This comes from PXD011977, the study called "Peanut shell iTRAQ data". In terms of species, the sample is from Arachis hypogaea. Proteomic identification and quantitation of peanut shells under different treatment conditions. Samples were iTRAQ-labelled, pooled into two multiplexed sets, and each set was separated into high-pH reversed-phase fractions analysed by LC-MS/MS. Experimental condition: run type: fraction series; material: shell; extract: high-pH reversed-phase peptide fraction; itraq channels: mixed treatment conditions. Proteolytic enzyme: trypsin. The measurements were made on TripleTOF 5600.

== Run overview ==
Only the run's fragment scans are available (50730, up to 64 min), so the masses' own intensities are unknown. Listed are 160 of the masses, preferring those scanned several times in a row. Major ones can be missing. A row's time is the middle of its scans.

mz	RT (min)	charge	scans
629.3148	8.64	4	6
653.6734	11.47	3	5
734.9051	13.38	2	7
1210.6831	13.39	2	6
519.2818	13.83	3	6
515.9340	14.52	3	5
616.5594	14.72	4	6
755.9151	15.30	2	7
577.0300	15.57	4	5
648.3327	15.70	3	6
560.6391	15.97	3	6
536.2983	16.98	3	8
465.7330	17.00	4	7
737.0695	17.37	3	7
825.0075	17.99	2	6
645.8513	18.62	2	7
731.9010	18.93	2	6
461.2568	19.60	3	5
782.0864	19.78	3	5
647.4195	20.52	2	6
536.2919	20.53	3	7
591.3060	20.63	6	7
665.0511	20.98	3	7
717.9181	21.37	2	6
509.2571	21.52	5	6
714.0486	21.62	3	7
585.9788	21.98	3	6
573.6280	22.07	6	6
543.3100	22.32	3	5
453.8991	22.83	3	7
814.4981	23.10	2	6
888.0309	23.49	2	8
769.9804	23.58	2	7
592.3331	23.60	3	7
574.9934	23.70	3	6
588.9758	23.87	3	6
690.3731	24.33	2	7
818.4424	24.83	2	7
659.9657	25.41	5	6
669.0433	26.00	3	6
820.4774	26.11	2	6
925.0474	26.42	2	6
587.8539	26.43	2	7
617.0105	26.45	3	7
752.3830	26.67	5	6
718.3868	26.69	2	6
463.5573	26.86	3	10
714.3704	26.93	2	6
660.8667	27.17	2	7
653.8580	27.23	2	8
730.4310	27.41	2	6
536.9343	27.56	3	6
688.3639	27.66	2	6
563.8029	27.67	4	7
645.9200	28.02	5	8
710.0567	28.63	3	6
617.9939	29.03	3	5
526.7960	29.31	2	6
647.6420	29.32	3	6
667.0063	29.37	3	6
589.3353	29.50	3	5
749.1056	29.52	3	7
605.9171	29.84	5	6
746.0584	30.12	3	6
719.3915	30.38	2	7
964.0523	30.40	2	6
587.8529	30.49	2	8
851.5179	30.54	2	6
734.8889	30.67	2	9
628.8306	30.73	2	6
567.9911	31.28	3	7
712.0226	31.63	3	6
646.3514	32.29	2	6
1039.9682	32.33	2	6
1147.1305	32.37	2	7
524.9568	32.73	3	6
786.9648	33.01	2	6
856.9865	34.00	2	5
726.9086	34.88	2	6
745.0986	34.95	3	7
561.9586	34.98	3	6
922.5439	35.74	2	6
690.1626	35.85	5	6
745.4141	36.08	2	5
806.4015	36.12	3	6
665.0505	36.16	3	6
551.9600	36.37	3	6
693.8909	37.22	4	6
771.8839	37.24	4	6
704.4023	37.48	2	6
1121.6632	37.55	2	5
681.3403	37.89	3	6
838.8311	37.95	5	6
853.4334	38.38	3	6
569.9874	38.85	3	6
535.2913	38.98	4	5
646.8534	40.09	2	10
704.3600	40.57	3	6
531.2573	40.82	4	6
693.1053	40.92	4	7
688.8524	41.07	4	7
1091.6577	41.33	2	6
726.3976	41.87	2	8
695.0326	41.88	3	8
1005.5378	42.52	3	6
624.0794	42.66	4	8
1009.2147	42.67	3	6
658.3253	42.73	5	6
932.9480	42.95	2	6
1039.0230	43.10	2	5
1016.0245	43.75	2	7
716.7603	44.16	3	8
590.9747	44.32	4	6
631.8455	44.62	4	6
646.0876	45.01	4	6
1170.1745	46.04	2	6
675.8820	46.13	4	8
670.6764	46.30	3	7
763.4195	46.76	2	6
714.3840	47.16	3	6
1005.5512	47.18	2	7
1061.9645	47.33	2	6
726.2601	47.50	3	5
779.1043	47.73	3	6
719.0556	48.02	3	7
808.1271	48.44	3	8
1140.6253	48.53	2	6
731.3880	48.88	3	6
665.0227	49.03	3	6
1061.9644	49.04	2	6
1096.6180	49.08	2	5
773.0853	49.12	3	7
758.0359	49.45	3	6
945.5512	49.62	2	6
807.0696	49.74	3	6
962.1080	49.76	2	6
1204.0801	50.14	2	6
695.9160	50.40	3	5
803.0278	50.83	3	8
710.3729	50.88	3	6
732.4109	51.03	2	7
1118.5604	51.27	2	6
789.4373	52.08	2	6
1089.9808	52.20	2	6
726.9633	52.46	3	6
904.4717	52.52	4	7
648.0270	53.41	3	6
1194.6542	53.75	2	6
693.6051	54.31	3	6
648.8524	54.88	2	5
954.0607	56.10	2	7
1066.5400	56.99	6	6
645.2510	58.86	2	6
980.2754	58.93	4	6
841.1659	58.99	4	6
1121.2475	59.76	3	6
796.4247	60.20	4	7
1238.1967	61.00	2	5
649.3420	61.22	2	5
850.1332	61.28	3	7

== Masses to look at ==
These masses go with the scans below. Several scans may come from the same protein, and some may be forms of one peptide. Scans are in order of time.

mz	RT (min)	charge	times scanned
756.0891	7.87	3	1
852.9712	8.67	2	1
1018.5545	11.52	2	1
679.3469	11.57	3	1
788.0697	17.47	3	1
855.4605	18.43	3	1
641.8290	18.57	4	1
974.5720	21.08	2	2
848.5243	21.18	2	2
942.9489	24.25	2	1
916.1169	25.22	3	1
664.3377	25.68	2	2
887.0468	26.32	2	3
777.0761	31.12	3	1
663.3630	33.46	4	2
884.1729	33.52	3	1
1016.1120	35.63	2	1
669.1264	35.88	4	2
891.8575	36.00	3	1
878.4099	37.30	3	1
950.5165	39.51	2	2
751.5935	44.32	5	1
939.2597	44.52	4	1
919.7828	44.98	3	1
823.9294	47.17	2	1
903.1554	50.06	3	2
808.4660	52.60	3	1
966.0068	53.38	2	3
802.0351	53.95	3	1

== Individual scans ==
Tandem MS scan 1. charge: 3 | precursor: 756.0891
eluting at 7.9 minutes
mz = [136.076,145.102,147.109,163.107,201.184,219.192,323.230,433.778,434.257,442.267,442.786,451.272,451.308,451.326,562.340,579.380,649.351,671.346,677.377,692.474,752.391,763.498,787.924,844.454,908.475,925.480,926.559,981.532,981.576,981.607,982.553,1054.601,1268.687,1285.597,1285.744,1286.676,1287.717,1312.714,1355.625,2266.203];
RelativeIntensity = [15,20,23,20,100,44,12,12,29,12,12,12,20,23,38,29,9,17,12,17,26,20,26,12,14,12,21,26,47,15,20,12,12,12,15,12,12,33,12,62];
Peptide: [+304.2054]-EK[+304.2054]N[+0.9840]GSSQYAIQK[+304.2054] [good]
Fragment matches:
136.08 → imm Y
433.78 → b2++
434.26 → b1+
451.33 → y1+
562.34 → y2-NH3+
579.38 → y2+
692.47 → y3+
752.39 → b8++
763.50 → y4+
787.92 → b9++
844.45 → b10++
908.48 → b11++
926.56 → y5+
981.58 → b3+
1054.60 → y6+
1268.69 → y9-NH3+

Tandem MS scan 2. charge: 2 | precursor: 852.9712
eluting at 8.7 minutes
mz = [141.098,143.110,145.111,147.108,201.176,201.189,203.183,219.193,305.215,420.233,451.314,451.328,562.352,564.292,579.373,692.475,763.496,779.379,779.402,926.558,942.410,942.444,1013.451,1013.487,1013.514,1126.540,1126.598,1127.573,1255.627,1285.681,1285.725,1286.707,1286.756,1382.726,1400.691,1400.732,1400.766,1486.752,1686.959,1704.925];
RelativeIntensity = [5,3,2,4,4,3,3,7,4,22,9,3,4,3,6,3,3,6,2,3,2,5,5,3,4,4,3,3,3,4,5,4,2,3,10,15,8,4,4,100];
Against scan 1, the neutral mass is about 561.32 Da lighter. Recurring here: that scan's y1+, y2+, y4+ and y5+.
Peptide: [+304.2054]-N[+0.9840]GSSQYAIQK[+304.2054] [firm]
Fragment matches:
420.23 → b1+
451.31 → y1+
562.35 → y2-NH3+
564.29 → b3+
579.37 → y2+
763.50 → y4+
779.38 → b5+
926.56 → y5+
942.44 → b6+
1013.49 → b7+
1285.73 → y9+
1704.93 → precursor+

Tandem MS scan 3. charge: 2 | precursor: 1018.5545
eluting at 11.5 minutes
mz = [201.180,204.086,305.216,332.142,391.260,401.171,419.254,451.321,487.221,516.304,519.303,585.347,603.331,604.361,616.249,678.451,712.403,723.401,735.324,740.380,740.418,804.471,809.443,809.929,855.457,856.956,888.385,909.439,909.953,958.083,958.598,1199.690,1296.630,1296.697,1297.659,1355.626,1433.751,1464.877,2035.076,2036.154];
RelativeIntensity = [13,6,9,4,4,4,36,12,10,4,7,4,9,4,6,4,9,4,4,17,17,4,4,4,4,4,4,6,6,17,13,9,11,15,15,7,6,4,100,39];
Peptide: [+304.2054]-NPSHPPYEEMVK[+304.2054] [firm]
Fragment matches:
391.26 → a1+
419.25 → b1+
451.32 → y1+
516.30 → b2+
603.33 → b3+
735.32 → b10-NH3++
1296.70 → y8+
1355.63 → b9+
1433.75 → y9+

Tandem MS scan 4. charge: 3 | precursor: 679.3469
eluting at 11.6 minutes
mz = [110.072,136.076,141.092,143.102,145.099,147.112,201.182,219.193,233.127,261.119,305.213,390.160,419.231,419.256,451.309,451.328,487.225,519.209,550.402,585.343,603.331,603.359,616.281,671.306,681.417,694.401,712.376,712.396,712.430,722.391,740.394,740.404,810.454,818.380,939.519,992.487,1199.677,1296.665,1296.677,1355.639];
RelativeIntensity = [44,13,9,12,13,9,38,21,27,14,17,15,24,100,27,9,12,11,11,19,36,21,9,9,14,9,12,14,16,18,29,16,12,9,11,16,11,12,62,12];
Same neutral mass as scan 3, at another charge and at about the same time. Shared peaks include scan 3's b1+, b3+, b9+, y1+ and y8+.
Peptide: [+304.2054]-NPSHPPYEEMVK[+304.2054] [firm]
Fragment matches:
110.07 → imm H
136.08 → imm Y
233.13 → internal-PY-CO
261.12 → internal-PY
305.21 → tag ion
390.16 → internal-PYE
419.23 → b5++
419.26 → b1+
451.31 → y1+
603.33 → b3+
681.42 → y3+
712.40 → a4+
722.39 → b4-H2O+
740.40 → b4+
810.45 → y4+
939.52 → y5+
1296.68 → y8+
1355.64 → b9+

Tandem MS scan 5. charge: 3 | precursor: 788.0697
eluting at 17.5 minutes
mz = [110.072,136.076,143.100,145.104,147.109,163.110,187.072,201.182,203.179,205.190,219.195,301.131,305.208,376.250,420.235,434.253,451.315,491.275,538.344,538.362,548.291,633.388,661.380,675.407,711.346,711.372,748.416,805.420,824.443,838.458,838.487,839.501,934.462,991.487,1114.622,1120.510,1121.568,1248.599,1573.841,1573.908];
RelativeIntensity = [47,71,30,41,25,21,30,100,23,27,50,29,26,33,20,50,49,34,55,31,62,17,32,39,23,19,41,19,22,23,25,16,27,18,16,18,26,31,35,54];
Peptide: [+304.2054]-ENLSGEGEQYIYHSK[+304.2054] [firm]
Fragment matches:
110.07 → imm H
136.08 → imm Y
187.07 → internal-GE
305.21 → tag ion
434.25 → b1+
451.32 → y1+
538.34 → y2+
548.29 → b2+
633.39 → a3+
661.38 → b3+
675.41 → y3+
748.42 → b4+
805.42 → b5+
838.46 → y4+
934.46 → b6+
991.49 → b7+
1114.62 → y6+
1248.60 → b9+

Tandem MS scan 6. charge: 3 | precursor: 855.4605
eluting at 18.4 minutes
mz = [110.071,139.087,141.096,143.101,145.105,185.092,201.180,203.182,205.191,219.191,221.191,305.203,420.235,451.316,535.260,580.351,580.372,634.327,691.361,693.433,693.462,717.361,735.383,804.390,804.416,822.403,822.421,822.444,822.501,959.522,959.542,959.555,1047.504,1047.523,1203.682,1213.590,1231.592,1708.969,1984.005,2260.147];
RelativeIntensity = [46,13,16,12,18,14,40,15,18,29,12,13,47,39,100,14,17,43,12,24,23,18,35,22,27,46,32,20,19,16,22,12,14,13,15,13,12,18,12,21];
Peptide: [+304.2054]-DDVTSPAGTTISGVHELEK[+304.2054] [firm]
Fragment matches:
110.07 → imm H
185.09 → internal-SP
420.24 → b1+
451.32 → y1+
535.26 → b2+
580.35 → y2+
634.33 → b3+
693.43 → y3+
717.36 → b4-H2O+
735.38 → b4+
804.42 → b5-H2O+
822.42 → b5+
822.50 → y4+
959.54 → y5+
1047.52 → b8+
1231.59 → b10-H2O+

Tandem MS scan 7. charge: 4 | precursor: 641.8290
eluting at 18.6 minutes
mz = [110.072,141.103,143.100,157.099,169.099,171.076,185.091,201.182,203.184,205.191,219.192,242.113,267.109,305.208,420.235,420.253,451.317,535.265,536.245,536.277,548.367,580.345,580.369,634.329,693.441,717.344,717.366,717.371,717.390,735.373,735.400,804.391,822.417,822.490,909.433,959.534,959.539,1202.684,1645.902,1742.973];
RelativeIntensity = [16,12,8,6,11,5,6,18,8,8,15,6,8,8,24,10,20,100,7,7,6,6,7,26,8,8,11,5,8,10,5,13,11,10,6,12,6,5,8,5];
Same neutral mass as scan 6, at another charge and at about the same time. The peaks in common include scan 6's b2+, b3+, b4+, b5+, y1+, y3+, y4+ and y5+.
Peptide: [+304.2054]-DDVTSPAGTTISGVHELEK[+304.2054] [firm]
Fragment matches:
110.07 → imm H
185.09 → internal-SP
267.11 → internal-HE
420.24 → b1+
451.32 → y1+
535.27 → b2+
580.37 → y2+
634.33 → b3+
693.44 → y3+
717.37 → b4-H2O+
735.37 → b4+
804.39 → b5-H2O+
822.42 → b5+
822.49 → y4+
959.54 → y5+
1202.68 → y8+
1645.90 → y13+
1742.97 → y14+

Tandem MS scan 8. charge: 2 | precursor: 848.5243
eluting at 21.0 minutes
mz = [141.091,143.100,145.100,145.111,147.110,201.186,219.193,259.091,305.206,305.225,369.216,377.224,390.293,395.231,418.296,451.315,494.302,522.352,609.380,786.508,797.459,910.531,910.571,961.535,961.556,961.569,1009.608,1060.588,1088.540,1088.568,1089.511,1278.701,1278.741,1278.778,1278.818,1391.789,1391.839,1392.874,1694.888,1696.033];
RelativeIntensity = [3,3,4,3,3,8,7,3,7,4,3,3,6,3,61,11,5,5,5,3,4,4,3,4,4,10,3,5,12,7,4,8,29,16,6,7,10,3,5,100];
Peptide: [+304.2054]-LPTAVLSTSAK[+304.2054] [firm]
Fragment matches:
390.29 → a1+
418.30 → b1+
451.32 → y1+
522.35 → y2+
609.38 → y3+
786.51 → b5+
797.46 → y5+
910.53 → y6+
1009.61 → y7+
1278.74 → y10+
1696.03 → precursor+

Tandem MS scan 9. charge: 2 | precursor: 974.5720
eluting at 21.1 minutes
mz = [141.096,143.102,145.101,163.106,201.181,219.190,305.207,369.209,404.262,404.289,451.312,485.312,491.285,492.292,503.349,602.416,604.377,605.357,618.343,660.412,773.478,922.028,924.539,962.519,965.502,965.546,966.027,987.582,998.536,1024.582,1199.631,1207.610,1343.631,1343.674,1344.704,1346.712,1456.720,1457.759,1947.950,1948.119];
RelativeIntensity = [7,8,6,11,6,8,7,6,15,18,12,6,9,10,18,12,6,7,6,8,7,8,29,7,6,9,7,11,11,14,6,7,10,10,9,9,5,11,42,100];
Peptide: [+304.2054]-GANILVDPNGEIK[+304.2054] [tentative]
Fragment matches:
451.31 → y1+
773.48 → b5+
965.55 → precursor-H2O++
987.58 → b7+

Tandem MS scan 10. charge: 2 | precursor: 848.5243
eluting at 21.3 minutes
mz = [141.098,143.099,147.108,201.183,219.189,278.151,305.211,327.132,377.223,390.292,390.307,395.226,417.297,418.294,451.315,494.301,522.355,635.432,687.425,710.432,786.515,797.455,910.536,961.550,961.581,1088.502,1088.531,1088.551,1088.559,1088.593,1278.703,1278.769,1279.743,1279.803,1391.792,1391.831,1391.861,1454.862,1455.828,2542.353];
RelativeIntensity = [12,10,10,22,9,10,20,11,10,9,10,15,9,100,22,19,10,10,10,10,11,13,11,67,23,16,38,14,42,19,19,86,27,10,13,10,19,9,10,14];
Same precursor as scan 8 and at about the same time. Shared peaks include that scan's b1+, b5+, y1+, y2+, y5+, y6+ and y10+.
Peptide: [+304.2054]-LPTAVLSTSAK[+304.2054] [firm]
Fragment matches:
305.21 → tag ion
390.31 → a1+
418.29 → b1+
451.32 → y1+
522.36 → y2+
687.43 → b4+
710.43 → y4+
786.52 → b5+
797.46 → y5+
910.54 → y6+
1278.77 → y10+

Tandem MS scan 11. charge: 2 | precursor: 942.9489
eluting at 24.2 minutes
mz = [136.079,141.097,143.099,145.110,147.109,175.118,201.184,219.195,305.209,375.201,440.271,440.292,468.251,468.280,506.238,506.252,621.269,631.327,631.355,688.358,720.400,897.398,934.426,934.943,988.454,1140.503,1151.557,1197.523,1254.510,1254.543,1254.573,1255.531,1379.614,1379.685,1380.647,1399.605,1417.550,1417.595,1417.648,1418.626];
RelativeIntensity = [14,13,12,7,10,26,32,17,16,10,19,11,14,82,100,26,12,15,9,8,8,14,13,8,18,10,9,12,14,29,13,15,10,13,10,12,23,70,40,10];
Peptide: [+304.2054]-YYGGNEYIDMAER [firm]
Fragment matches:
175.12 → y1+
375.20 → y3+
468.28 → b1+
506.24 → y4+
621.27 → y5+
631.33 → b2+
688.36 → b3+
897.40 → y7+
934.43 → precursor-NH3++
988.45 → b6+
1140.50 → y9+
1197.52 → y10+
1254.54 → y11+
1399.61 → y12-H2O+
1417.60 → y12+

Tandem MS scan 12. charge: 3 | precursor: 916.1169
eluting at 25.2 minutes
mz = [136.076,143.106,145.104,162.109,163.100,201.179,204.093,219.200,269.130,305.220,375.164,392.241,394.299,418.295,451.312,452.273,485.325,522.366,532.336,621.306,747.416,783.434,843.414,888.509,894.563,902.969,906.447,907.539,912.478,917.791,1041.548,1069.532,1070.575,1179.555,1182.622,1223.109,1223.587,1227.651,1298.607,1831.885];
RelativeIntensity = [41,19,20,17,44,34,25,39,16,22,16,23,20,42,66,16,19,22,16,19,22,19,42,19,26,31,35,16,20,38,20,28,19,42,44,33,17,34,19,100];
Peptide: [+304.2054]-LNESTGYIDYDQMENM[+15.9949]AK[+304.2054] [good]
Fragment matches:
136.08 → imm Y
418.30 → b1+
451.31 → y1+
532.34 → b2+
783.43 → y4+
912.48 → y5+
1041.55 → a7+
1069.53 → b7+
1182.62 → b8+

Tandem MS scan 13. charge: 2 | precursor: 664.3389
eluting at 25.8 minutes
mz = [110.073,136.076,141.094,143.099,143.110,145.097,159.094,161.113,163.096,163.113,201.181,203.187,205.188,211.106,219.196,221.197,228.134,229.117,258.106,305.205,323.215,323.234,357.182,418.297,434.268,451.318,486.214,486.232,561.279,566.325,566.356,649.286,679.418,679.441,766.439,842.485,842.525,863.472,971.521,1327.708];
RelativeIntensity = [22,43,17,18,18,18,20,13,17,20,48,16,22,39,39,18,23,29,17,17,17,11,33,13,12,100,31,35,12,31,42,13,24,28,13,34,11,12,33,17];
Peptide: [+42.0106]-SVQEYLDK[+304.2054] [firm]
Fragment matches:
136.08 → imm Y
211.11 → b2-H2O+
228.13 → internal-VQ
229.12 → b2+
258.11 → internal-QE
357.18 → b3+
451.32 → y1+
486.21 → b4+
566.36 → y2+
649.29 → b5+
679.42 → y3+
842.49 → y4+
971.52 → y5+
1327.71 → precursor+

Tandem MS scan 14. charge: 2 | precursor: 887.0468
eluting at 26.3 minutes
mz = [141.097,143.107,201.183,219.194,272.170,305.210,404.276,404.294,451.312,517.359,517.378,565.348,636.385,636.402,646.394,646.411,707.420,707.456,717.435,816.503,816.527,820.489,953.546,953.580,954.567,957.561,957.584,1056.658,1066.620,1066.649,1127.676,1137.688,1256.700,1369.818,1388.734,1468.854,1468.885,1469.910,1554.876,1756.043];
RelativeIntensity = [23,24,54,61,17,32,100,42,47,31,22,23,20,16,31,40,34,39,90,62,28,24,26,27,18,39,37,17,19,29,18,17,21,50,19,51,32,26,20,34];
Peptide: [+304.2054]-VLEAVHIAANK[+304.2054] [firm]
Fragment matches:
305.21 → tag ion
404.28 → b1+
451.31 → y1+
517.36 → b2+
565.35 → y2+
636.40 → y3+
646.41 → b3+
707.42 → y4+
717.44 → b4+
816.50 → b5+
953.58 → b6+
957.58 → y6+
1056.66 → y7+
1066.65 → b7+
1127.68 → y8+
1137.69 → b8+
1256.70 → y9+
1369.82 → y10+

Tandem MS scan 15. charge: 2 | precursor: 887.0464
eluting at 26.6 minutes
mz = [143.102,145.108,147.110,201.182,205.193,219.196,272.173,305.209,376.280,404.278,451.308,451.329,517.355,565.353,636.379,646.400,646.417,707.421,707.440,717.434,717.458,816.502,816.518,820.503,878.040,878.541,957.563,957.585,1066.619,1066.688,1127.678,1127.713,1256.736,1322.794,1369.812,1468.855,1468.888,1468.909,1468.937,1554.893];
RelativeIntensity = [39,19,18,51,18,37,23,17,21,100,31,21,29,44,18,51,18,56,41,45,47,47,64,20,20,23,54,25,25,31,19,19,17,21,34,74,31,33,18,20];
Same precursor as scan 14 and at about the same time. Recurring here: that scan's b2+, b3+, b4+, b5+, y2+, y6+, y8+ and y10+.
Peptide: [+304.2054]-VLEAVHIAANK[+304.2054] [firm]
Fragment matches:
305.21 → tag ion
376.28 → a1+
404.28 → b1+
517.36 → b2+
565.35 → y2+
646.40 → b3+
707.44 → y4+
717.43 → b4+
816.52 → b5+
820.50 → y5+
878.04 → precursor-H2O++
878.54 → precursor-NH3++
957.59 → y6+
1127.68 → y8+
1256.74 → y9+
1322.79 → b10+
1369.81 → y10+

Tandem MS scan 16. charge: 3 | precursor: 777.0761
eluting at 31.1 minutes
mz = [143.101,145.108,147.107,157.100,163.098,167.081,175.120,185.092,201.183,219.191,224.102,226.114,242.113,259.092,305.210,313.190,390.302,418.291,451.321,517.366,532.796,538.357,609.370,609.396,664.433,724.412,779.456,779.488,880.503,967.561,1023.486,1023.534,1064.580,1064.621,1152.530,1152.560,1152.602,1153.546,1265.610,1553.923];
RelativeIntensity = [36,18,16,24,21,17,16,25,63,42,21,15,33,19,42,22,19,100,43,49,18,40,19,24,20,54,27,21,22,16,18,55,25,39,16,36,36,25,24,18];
Peptide: [+304.2054]-IVFDEDEIPSGVDASK[+304.2054] [firm]
Fragment matches:
167.08 → internal-PS-H2O
185.09 → internal-PS
224.10 → internal-PSG-H2O
242.11 → internal-PSG
305.21 → tag ion
390.30 → a1+
418.29 → b1+
451.32 → y1+
517.37 → b2+
532.80 → y8++
538.36 → y2+
609.40 → y3+
664.43 → b3+
724.41 → y4+
779.46 → b4+
880.50 → y6+
1023.53 → b6+
1064.58 → y8+
1152.56 → b7+

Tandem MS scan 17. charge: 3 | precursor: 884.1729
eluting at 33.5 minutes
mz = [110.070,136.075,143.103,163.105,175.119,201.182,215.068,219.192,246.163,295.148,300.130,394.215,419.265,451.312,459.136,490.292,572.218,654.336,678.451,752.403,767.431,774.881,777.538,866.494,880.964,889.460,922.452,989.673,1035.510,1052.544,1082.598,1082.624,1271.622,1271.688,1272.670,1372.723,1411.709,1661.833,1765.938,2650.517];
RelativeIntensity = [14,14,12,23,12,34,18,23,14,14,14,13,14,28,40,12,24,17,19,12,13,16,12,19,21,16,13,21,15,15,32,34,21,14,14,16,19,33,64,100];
Peptide: [+304.2054]-GYELVSGGTENHLVLVNLK[+304.2054] [firm]
Fragment matches:
110.07 → imm H
136.08 → imm Y
451.31 → y1+
654.34 → b3+
678.45 → y3+
767.43 → b4+
774.88 → b12++
866.49 → b5+
880.96 → b14++
989.67 → y6+
1411.71 → b11+
1661.83 → b13+
2650.52 → precursor+

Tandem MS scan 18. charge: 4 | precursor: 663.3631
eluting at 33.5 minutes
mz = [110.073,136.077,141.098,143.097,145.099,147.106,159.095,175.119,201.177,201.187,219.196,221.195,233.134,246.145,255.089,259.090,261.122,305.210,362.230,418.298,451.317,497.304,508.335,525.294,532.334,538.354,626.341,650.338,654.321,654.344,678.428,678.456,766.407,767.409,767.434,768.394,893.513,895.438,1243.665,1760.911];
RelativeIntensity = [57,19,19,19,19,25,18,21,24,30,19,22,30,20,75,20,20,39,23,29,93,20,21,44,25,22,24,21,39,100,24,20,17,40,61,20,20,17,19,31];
Same neutral mass as scan 17, in a different charge state and at about the same time. Shared peaks include scan 17's b3+, b4+, y1+ and y3+.
Peptide: [+304.2054]-GYELVSGGTENHLVLVNLK[+304.2054] [good]
Fragment matches:
110.07 → imm H
136.08 → imm Y
305.21 → tag ion
362.23 → b1+
451.32 → y1+
497.30 → a2+
525.29 → b2+
626.34 → a3+
654.34 → b3+
678.46 → y3+
767.43 → b4+
1760.91 → b14+

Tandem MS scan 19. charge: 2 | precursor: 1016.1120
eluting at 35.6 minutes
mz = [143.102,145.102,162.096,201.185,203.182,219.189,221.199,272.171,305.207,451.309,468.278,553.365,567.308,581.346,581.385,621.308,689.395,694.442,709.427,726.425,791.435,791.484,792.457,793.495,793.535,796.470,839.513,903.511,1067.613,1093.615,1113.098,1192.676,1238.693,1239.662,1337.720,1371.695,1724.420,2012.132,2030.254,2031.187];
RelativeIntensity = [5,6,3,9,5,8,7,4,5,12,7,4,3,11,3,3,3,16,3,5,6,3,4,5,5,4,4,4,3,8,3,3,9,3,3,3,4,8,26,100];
Peptide: [+304.2054]-YLLVGNEVISSTK[+304.2054] [firm]
Fragment matches:
468.28 → b1+
553.37 → a2+
694.44 → b3+
726.43 → y4+
839.51 → y5+
1067.61 → y7+
1093.62 → b7+
1192.68 → b8+
1238.69 → y9+
2031.19 → precursor+

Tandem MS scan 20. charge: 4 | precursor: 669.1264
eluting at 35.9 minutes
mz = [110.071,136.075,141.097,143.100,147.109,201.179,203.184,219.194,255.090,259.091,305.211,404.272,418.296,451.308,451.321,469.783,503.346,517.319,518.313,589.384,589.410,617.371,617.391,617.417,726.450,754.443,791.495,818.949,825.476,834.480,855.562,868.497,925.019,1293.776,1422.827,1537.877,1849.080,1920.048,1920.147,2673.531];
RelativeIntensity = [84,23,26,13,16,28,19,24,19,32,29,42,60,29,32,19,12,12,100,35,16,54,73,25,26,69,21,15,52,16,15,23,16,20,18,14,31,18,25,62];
Peptide: [+304.2054]-VNVHALVVDELRPAEYLK[+304.2054] [firm]
Fragment matches:
110.07 → imm H
136.08 → imm Y
305.21 → tag ion
451.32 → y1+
469.78 → b6++
617.37 → b9-H2O++
617.39 → b3+
726.45 → a4+
754.44 → b4+
818.95 → y11++
825.48 → b5+
868.50 → y12++
1293.78 → y8+
1422.83 → y9+
1537.88 → y10+
1849.08 → y13+
1920.15 → y14+

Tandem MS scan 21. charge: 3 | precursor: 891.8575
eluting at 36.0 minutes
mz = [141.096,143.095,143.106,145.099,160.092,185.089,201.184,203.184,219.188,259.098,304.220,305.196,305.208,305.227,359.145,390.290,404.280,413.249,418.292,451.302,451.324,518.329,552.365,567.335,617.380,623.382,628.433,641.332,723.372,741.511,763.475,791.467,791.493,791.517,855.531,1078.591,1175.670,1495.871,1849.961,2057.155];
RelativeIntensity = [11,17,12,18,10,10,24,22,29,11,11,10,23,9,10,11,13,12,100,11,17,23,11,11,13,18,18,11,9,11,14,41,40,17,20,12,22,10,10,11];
Peptide: [+304.2054]-VNVHALVVDELRPAEYLK[+304.2054] [good]
Fragment matches:
404.28 → b1+
413.25 → b5++
451.32 → y1+
518.33 → b2+
2057.16 → y15+

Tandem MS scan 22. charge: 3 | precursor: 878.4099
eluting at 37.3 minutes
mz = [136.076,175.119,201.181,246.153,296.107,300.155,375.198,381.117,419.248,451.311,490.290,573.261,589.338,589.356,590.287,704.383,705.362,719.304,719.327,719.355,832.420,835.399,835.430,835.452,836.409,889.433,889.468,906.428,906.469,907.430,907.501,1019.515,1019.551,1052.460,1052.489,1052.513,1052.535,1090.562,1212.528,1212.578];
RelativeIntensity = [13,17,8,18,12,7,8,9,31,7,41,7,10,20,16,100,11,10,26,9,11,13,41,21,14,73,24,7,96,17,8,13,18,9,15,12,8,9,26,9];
Peptide: [+304.2054]-NAVDMALADSEC[+57.0215]YGLENTEAR [firm]
Fragment matches:
136.08 → imm Y
175.12 → y1+
246.15 → y2+
300.16 → internal-LAD
375.20 → y3+
419.25 → b1+
490.29 → b2+
573.26 → y5-NH3+
589.36 → b3+
590.29 → y5+
704.38 → b4+
719.33 → y6+
832.42 → y7+
835.43 → b5+
889.43 → y8+
906.47 → b6+
1019.55 → b7+
1052.49 → y9+
1212.53 → y10+

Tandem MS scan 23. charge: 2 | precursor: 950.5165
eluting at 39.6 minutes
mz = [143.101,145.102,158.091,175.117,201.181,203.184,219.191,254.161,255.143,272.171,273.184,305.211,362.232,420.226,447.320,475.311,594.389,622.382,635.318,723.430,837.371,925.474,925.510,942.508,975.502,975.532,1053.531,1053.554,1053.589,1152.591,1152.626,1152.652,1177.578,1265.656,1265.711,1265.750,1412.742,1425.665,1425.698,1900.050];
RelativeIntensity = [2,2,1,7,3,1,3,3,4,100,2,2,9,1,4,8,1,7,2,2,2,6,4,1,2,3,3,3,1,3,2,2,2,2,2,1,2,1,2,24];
Peptide: [+304.2054]-GLFTSDQVLFTDPR [firm]
Fragment matches:
158.09 → y1-NH3+
175.12 → y1+
254.16 → y2-H2O+
255.14 → y2-NH3+
272.17 → y2+
305.21 → tag ion
362.23 → b1+
447.32 → a2+
475.31 → b2+
594.39 → a3+
622.38 → b3+
635.32 → y5+
723.43 → b4+
925.51 → b6+
975.53 → y8+
1053.55 → b7+
1152.63 → b8+
1177.58 → y10+
1265.71 → b9+
1425.70 → y12+

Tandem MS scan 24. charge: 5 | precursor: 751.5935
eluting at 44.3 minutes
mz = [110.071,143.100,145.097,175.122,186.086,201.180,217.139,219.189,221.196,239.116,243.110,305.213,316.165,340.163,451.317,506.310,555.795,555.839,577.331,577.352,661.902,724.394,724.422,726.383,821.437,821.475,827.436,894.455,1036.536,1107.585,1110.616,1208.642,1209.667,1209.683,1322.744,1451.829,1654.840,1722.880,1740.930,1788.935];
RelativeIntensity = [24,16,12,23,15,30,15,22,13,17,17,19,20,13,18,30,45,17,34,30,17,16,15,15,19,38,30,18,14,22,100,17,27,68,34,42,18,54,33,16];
Peptide: [+304.2054]-K[+304.2054]EEDVIESDSLIGQGVTHTATNPFALAFR [firm]
Fragment matches:
110.07 → imm H
175.12 → y1+
186.09 → internal-GQ
239.12 → internal-TH
243.11 → internal-GQG
305.21 → tag ion
316.17 → internal-PFA
340.16 → internal-THT
506.31 → y4+
577.35 → y5+
661.90 → b6++
724.42 → y6+
821.48 → y7+
827.44 → b9++
894.46 → y17++
1107.59 → y10+
1110.62 → b4+
1208.64 → y11+
1209.68 → b5+
1451.83 → b7+
1722.88 → b10-H2O+
1740.93 → b10+

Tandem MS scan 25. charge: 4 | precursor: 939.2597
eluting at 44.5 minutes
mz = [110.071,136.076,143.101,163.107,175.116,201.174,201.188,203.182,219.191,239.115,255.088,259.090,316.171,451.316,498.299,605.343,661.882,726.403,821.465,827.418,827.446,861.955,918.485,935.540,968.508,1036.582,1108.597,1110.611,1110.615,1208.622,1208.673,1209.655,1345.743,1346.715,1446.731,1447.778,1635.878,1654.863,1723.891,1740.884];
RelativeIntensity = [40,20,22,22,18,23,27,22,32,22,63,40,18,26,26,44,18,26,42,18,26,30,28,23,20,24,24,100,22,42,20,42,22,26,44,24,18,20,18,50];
Same neutral mass as scan 24, in a different charge state and at about the same time. Recurring here: scan 24's b4+, b9++, y1+, y7+ and y11+.
Peptide: [+304.2054]-K[+304.2054]EEDVIESDSLIGQGVTHTATNPFALAFR [good]
Fragment matches:
110.07 → imm H
175.12 → y1+
259.09 → internal-EE
498.30 → b3++
605.34 → b5++
661.88 → b6++
726.40 → b7++
821.47 → y7+
827.45 → b9++
861.96 → b10-H2O++
918.49 → y8-NH3+
1110.62 → b4+
1208.62 → y11+
1446.73 → y13+
1635.88 → b9-H2O+
1723.89 → b10-NH3+
1740.88 → b10+

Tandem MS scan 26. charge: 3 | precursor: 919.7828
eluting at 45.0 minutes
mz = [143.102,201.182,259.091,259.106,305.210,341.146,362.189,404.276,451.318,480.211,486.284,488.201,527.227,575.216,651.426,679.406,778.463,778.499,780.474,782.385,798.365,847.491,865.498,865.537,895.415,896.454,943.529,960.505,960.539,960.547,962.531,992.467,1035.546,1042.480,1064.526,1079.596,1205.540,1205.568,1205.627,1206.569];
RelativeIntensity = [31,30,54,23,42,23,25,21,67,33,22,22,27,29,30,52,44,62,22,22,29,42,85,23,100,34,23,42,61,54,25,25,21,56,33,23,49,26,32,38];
Peptide: [+304.2054]-FNIVSPGADM[+15.9949]SIYFPYTETER [good]
Fragment matches:
305.21 → tag ion
341.15 → internal-PGAD
651.43 → a3+
679.41 → b3+
778.46 → b4+
798.37 → y6+
847.49 → b5-H2O+
865.50 → b5+
895.42 → y7+
1042.48 → y8+
1205.54 → y9+
1205.63 → b9+

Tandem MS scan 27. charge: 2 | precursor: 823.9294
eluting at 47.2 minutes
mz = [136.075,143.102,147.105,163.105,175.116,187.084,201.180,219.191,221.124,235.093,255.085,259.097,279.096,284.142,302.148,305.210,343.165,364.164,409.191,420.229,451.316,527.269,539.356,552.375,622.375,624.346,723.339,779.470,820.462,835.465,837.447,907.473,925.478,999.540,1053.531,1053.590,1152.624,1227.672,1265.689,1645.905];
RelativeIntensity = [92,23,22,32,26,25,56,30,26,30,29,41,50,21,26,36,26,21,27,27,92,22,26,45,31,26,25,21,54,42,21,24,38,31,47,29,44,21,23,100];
Compared with scan 23, the neutral mass is about 253.17 Da lighter. Recurring here: that scan's b3+, b7+, b8+ and b9+.
Peptide: [+304.2054]-GLFTSDQVLFTD [firm]
Fragment matches:
235.09 → y2+
305.21 → tag ion
622.38 → b3+
907.47 → b6-H2O+
925.48 → b6+
1053.53 → b7+
1152.62 → b8+
1265.69 → b9+

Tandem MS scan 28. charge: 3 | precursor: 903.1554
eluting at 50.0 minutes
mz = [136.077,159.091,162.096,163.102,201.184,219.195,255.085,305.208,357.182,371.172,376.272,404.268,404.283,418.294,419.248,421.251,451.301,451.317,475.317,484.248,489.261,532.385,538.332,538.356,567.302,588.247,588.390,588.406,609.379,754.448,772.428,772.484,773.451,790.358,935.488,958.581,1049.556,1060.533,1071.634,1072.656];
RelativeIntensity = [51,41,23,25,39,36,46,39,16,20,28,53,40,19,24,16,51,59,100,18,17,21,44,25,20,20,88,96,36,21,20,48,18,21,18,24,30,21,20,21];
Peptide: [+304.2054]-VALPSWLTEEDINYYASK[+304.2054] [firm]
Fragment matches:
136.08 → imm Y
159.09 → imm W
371.17 → internal-PSW
404.28 → b1+
451.32 → y1+
475.32 → b2+
538.36 → y2+
588.41 → b3+
609.38 → y3+
754.45 → y4-H2O+
772.48 → b5+
958.58 → b6+
1049.56 → y6+
1060.53 → y15++
1071.63 → b7+

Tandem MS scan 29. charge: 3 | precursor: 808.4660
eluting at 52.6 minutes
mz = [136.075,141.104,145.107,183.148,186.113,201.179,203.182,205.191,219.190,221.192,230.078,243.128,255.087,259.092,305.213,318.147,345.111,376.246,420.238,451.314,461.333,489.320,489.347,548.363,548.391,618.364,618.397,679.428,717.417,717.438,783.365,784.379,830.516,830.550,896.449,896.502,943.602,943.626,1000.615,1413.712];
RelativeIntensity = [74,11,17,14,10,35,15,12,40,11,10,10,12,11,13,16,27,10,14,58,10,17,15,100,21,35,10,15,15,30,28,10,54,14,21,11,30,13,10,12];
Peptide: [+304.2054]-AIEVLLGGDDGSLAFIPK[+304.2054] [good]
Fragment matches:
376.25 → b1+
451.31 → y1+
461.33 → a2+
548.36 → y2+
618.36 → b3+
717.44 → b4+
830.52 → b5+
943.60 → b6+
1000.62 → b7+

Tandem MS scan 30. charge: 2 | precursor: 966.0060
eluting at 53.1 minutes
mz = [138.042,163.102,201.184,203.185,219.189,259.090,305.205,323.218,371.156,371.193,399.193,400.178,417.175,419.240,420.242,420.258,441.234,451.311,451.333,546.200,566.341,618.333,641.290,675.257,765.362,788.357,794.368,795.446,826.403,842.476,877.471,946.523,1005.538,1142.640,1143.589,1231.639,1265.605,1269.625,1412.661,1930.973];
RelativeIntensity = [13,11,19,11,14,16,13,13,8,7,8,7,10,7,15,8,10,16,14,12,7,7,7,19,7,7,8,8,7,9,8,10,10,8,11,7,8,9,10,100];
Peptide: [+304.2054]-DVFEMYLQEISPR [good]
Fragment matches:
420.24 → b1+
842.48 → y7+
1005.54 → y8+
1265.61 → y10+
1412.66 → y11+

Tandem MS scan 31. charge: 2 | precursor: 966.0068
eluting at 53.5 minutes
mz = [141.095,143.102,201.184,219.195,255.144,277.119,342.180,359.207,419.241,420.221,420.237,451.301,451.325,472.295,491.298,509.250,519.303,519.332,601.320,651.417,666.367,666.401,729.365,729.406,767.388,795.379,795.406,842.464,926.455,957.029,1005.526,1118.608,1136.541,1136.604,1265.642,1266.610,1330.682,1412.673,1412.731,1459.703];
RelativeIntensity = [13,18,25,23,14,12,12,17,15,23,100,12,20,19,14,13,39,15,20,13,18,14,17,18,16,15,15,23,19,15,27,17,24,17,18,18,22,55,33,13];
Same precursor as scan 30 and at about the same time. Recurring here: scan 30's b1+, y7+, y8+ and y11+.
Peptide: [+304.2054]-DVFEMYLQEISPR [firm]
Fragment matches:
255.14 → y2-NH3+
277.12 → internal-FE
342.18 → y3-NH3+
359.21 → y3+
420.24 → b1+
472.30 → y4+
519.30 → b2+
601.32 → y5+
666.37 → b3+
795.41 → b4+
842.46 → y7+
926.46 → b5+
1005.53 → y8+
1265.64 → y10+
1330.68 → b8+
1412.67 → y11+
1459.70 → b9+

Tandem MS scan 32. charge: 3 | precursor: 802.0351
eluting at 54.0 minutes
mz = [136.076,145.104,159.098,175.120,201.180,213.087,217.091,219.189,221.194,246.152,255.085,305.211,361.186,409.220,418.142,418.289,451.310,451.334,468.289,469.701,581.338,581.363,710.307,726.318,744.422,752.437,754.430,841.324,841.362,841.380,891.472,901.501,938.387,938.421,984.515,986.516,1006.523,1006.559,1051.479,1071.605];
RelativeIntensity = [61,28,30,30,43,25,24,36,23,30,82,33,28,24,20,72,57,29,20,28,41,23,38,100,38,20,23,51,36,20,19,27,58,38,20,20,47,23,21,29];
Peptide: [+304.2054]-LYYFDMSELPN[+0.9840]GMESFR [firm]
Fragment matches:
136.08 → imm Y
175.12 → y1+
305.21 → tag ion
409.22 → y3+
418.29 → b1+
469.70 → y8++
581.36 → b2+
726.32 → y6+
744.42 → b3+
841.36 → y7+
938.39 → y8+
1006.52 → b5+
1051.48 → y9+

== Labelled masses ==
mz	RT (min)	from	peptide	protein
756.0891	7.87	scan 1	[+304.2054]-EK[+304.2054]N[+0.9840]GSSQYAIQK[+304.2054]	H15 domain-containing protein (A0A445CKB3)
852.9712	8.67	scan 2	[+304.2054]-N[+0.9840]GSSQYAIQK[+304.2054]	H15 domain-containing protein (A0A445CKB3)
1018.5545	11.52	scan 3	[+304.2054]-NPSHPPYEEMVK[+304.2054]	H15 domain-containing protein (A0A445CKB3)
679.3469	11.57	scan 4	[+304.2054]-NPSHPPYEEMVK[+304.2054]	H15 domain-containing protein (A0A445CKB3)
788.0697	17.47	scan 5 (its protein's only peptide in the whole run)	[+304.2054]-ENLSGEGEQYIYHSK[+304.2054]	NADH dehydrogenase [ubiquinone] 1 alpha subcomplex subunit 12 (A0A444ZEB4) (rests on one peptide)
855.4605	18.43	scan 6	[+304.2054]-DDVTSPAGTTISGVHELEK[+304.2054]	Pyrroline-5-carboxylate reductase (A0A445CM34)
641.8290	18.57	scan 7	[+304.2054]-DDVTSPAGTTISGVHELEK[+304.2054]	Pyrroline-5-carboxylate reductase (A0A445CM34)
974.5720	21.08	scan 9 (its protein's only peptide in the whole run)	[+304.2054]-GANILVDPNGEIK[+304.2054] (uncertain)	mitogen-activated protein kinase kinase kinase (A0A445B525), if the peptide is right (rests on one peptide)
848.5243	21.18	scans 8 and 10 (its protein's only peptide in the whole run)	[+304.2054]-LPTAVLSTSAK[+304.2054]	26S proteasome non-ATPase regulatory subunit 1 homolog (A0A444ZUD7) (rests on one peptide)
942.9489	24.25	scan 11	[+304.2054]-YYGGNEYIDMAER	Serine hydroxymethyltransferase (A0A445DQ57)
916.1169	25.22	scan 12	[+304.2054]-LNESTGYIDYDQMENM[+15.9949]AK[+304.2054]	Serine hydroxymethyltransferase (A0A445DQ57)
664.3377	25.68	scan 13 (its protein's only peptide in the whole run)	[+42.0106]-SVQEYLDK[+304.2054]	phosphopyruvate hydratase (A0A445C2U0) (rests on one peptide)
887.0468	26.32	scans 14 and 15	[+304.2054]-VLEAVHIAANK[+304.2054]	Serine hydroxymethyltransferase (A0A445DQ57)
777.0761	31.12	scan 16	[+304.2054]-IVFDEDEIPSGVDASK[+304.2054]	Plastocyanin (A0A445BRM4)
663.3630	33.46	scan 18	[+304.2054]-GYELVSGGTENHLVLVNLK[+304.2054]	Serine hydroxymethyltransferase (A0A445DQ57)
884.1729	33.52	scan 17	[+304.2054]-GYELVSGGTENHLVLVNLK[+304.2054]	Serine hydroxymethyltransferase (A0A445DQ57)
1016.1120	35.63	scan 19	[+304.2054]-YLLVGNEVISSTK[+304.2054]	glucan endo-1,3-beta-D-glucosidase (A0A444ZPN3)
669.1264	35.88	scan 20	[+304.2054]-VNVHALVVDELRPAEYLK[+304.2054]	Sucrose synthase (A0A445A116)
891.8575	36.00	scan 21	[+304.2054]-VNVHALVVDELRPAEYLK[+304.2054]	Sucrose synthase (A0A445A116)
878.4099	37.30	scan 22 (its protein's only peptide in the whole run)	[+304.2054]-NAVDMALADSEC[+57.0215]YGLENTEAR	transaldolase (A0A445ASR2) (rests on one peptide)
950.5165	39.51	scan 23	[+304.2054]-GLFTSDQVLFTDPR	Peroxidase (A0A445ENL7)
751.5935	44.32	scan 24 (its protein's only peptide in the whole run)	[+304.2054]-K[+304.2054]EEDVIESDSLIGQGVTHTATNPFALAFR	EFTS (rests on one peptide)
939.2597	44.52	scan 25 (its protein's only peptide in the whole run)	[+304.2054]-K[+304.2054]EEDVIESDSLIGQGVTHTATNPFALAFR	EFTS (rests on one peptide)
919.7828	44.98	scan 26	[+304.2054]-FNIVSPGADM[+15.9949]SIYFPYTETER	Sucrose synthase (A0A445A116)
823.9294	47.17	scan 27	[+304.2054]-GLFTSDQVLFTD	Peroxidase (A0A445ENL7)
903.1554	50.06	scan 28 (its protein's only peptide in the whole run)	[+304.2054]-VALPSWLTEEDINYYASK[+304.2054]	soluble epoxide hydrolase (A0A444YIG7) (rests on one peptide)
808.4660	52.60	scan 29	[+304.2054]-AIEVLLGGDDGSLAFIPK[+304.2054]	Plastocyanin (A0A445BRM4)
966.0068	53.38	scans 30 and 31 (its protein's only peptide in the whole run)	[+304.2054]-DVFEMYLQEISPR	PPPDE domain-containing protein (A0A445BRY7) (rests on one peptide)
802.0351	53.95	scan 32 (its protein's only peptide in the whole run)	[+304.2054]-LYYFDMSELPN[+0.9840]GMESFR	Prolyl endopeptidase (A0A445CCQ1) (rests on one peptide)

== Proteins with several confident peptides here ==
- Scans 1, 2, 3 and 4: 3 peptides of H15 domain-containing protein (Ahy_A06g026377, A0A445CKB3). These scans cover residues 55-66 and 74-85 of its 299 residues.
- Scans 11, 12, 14, 15, 17 and 18: 4 peptides of Serine hydroxymethyltransferase (Ahy_A03g011220, A0A445DQ57). These scans cover residues 112-124, 208-225, 379-397 and 409-419 of its 522 residues.
- Scans 16 and 29: 2 peptides of Plastocyanin (Ahy_A08g037709, A0A445BRM4). These scans cover residues 71-88 and 110-125 of its 170 residues.
- Scans 20, 21 and 26: 2 peptides of Sucrose synthase (Ahy_B03g065216, A0A445A116). These scans cover residues 97-114 and 524-544 of its 810 residues.
- Scans 23 and 27: 2 peptides of Peroxidase (Ahy_A01g001543, A0A445ENL7). These scans cover residues 268-281 of its 328 residues.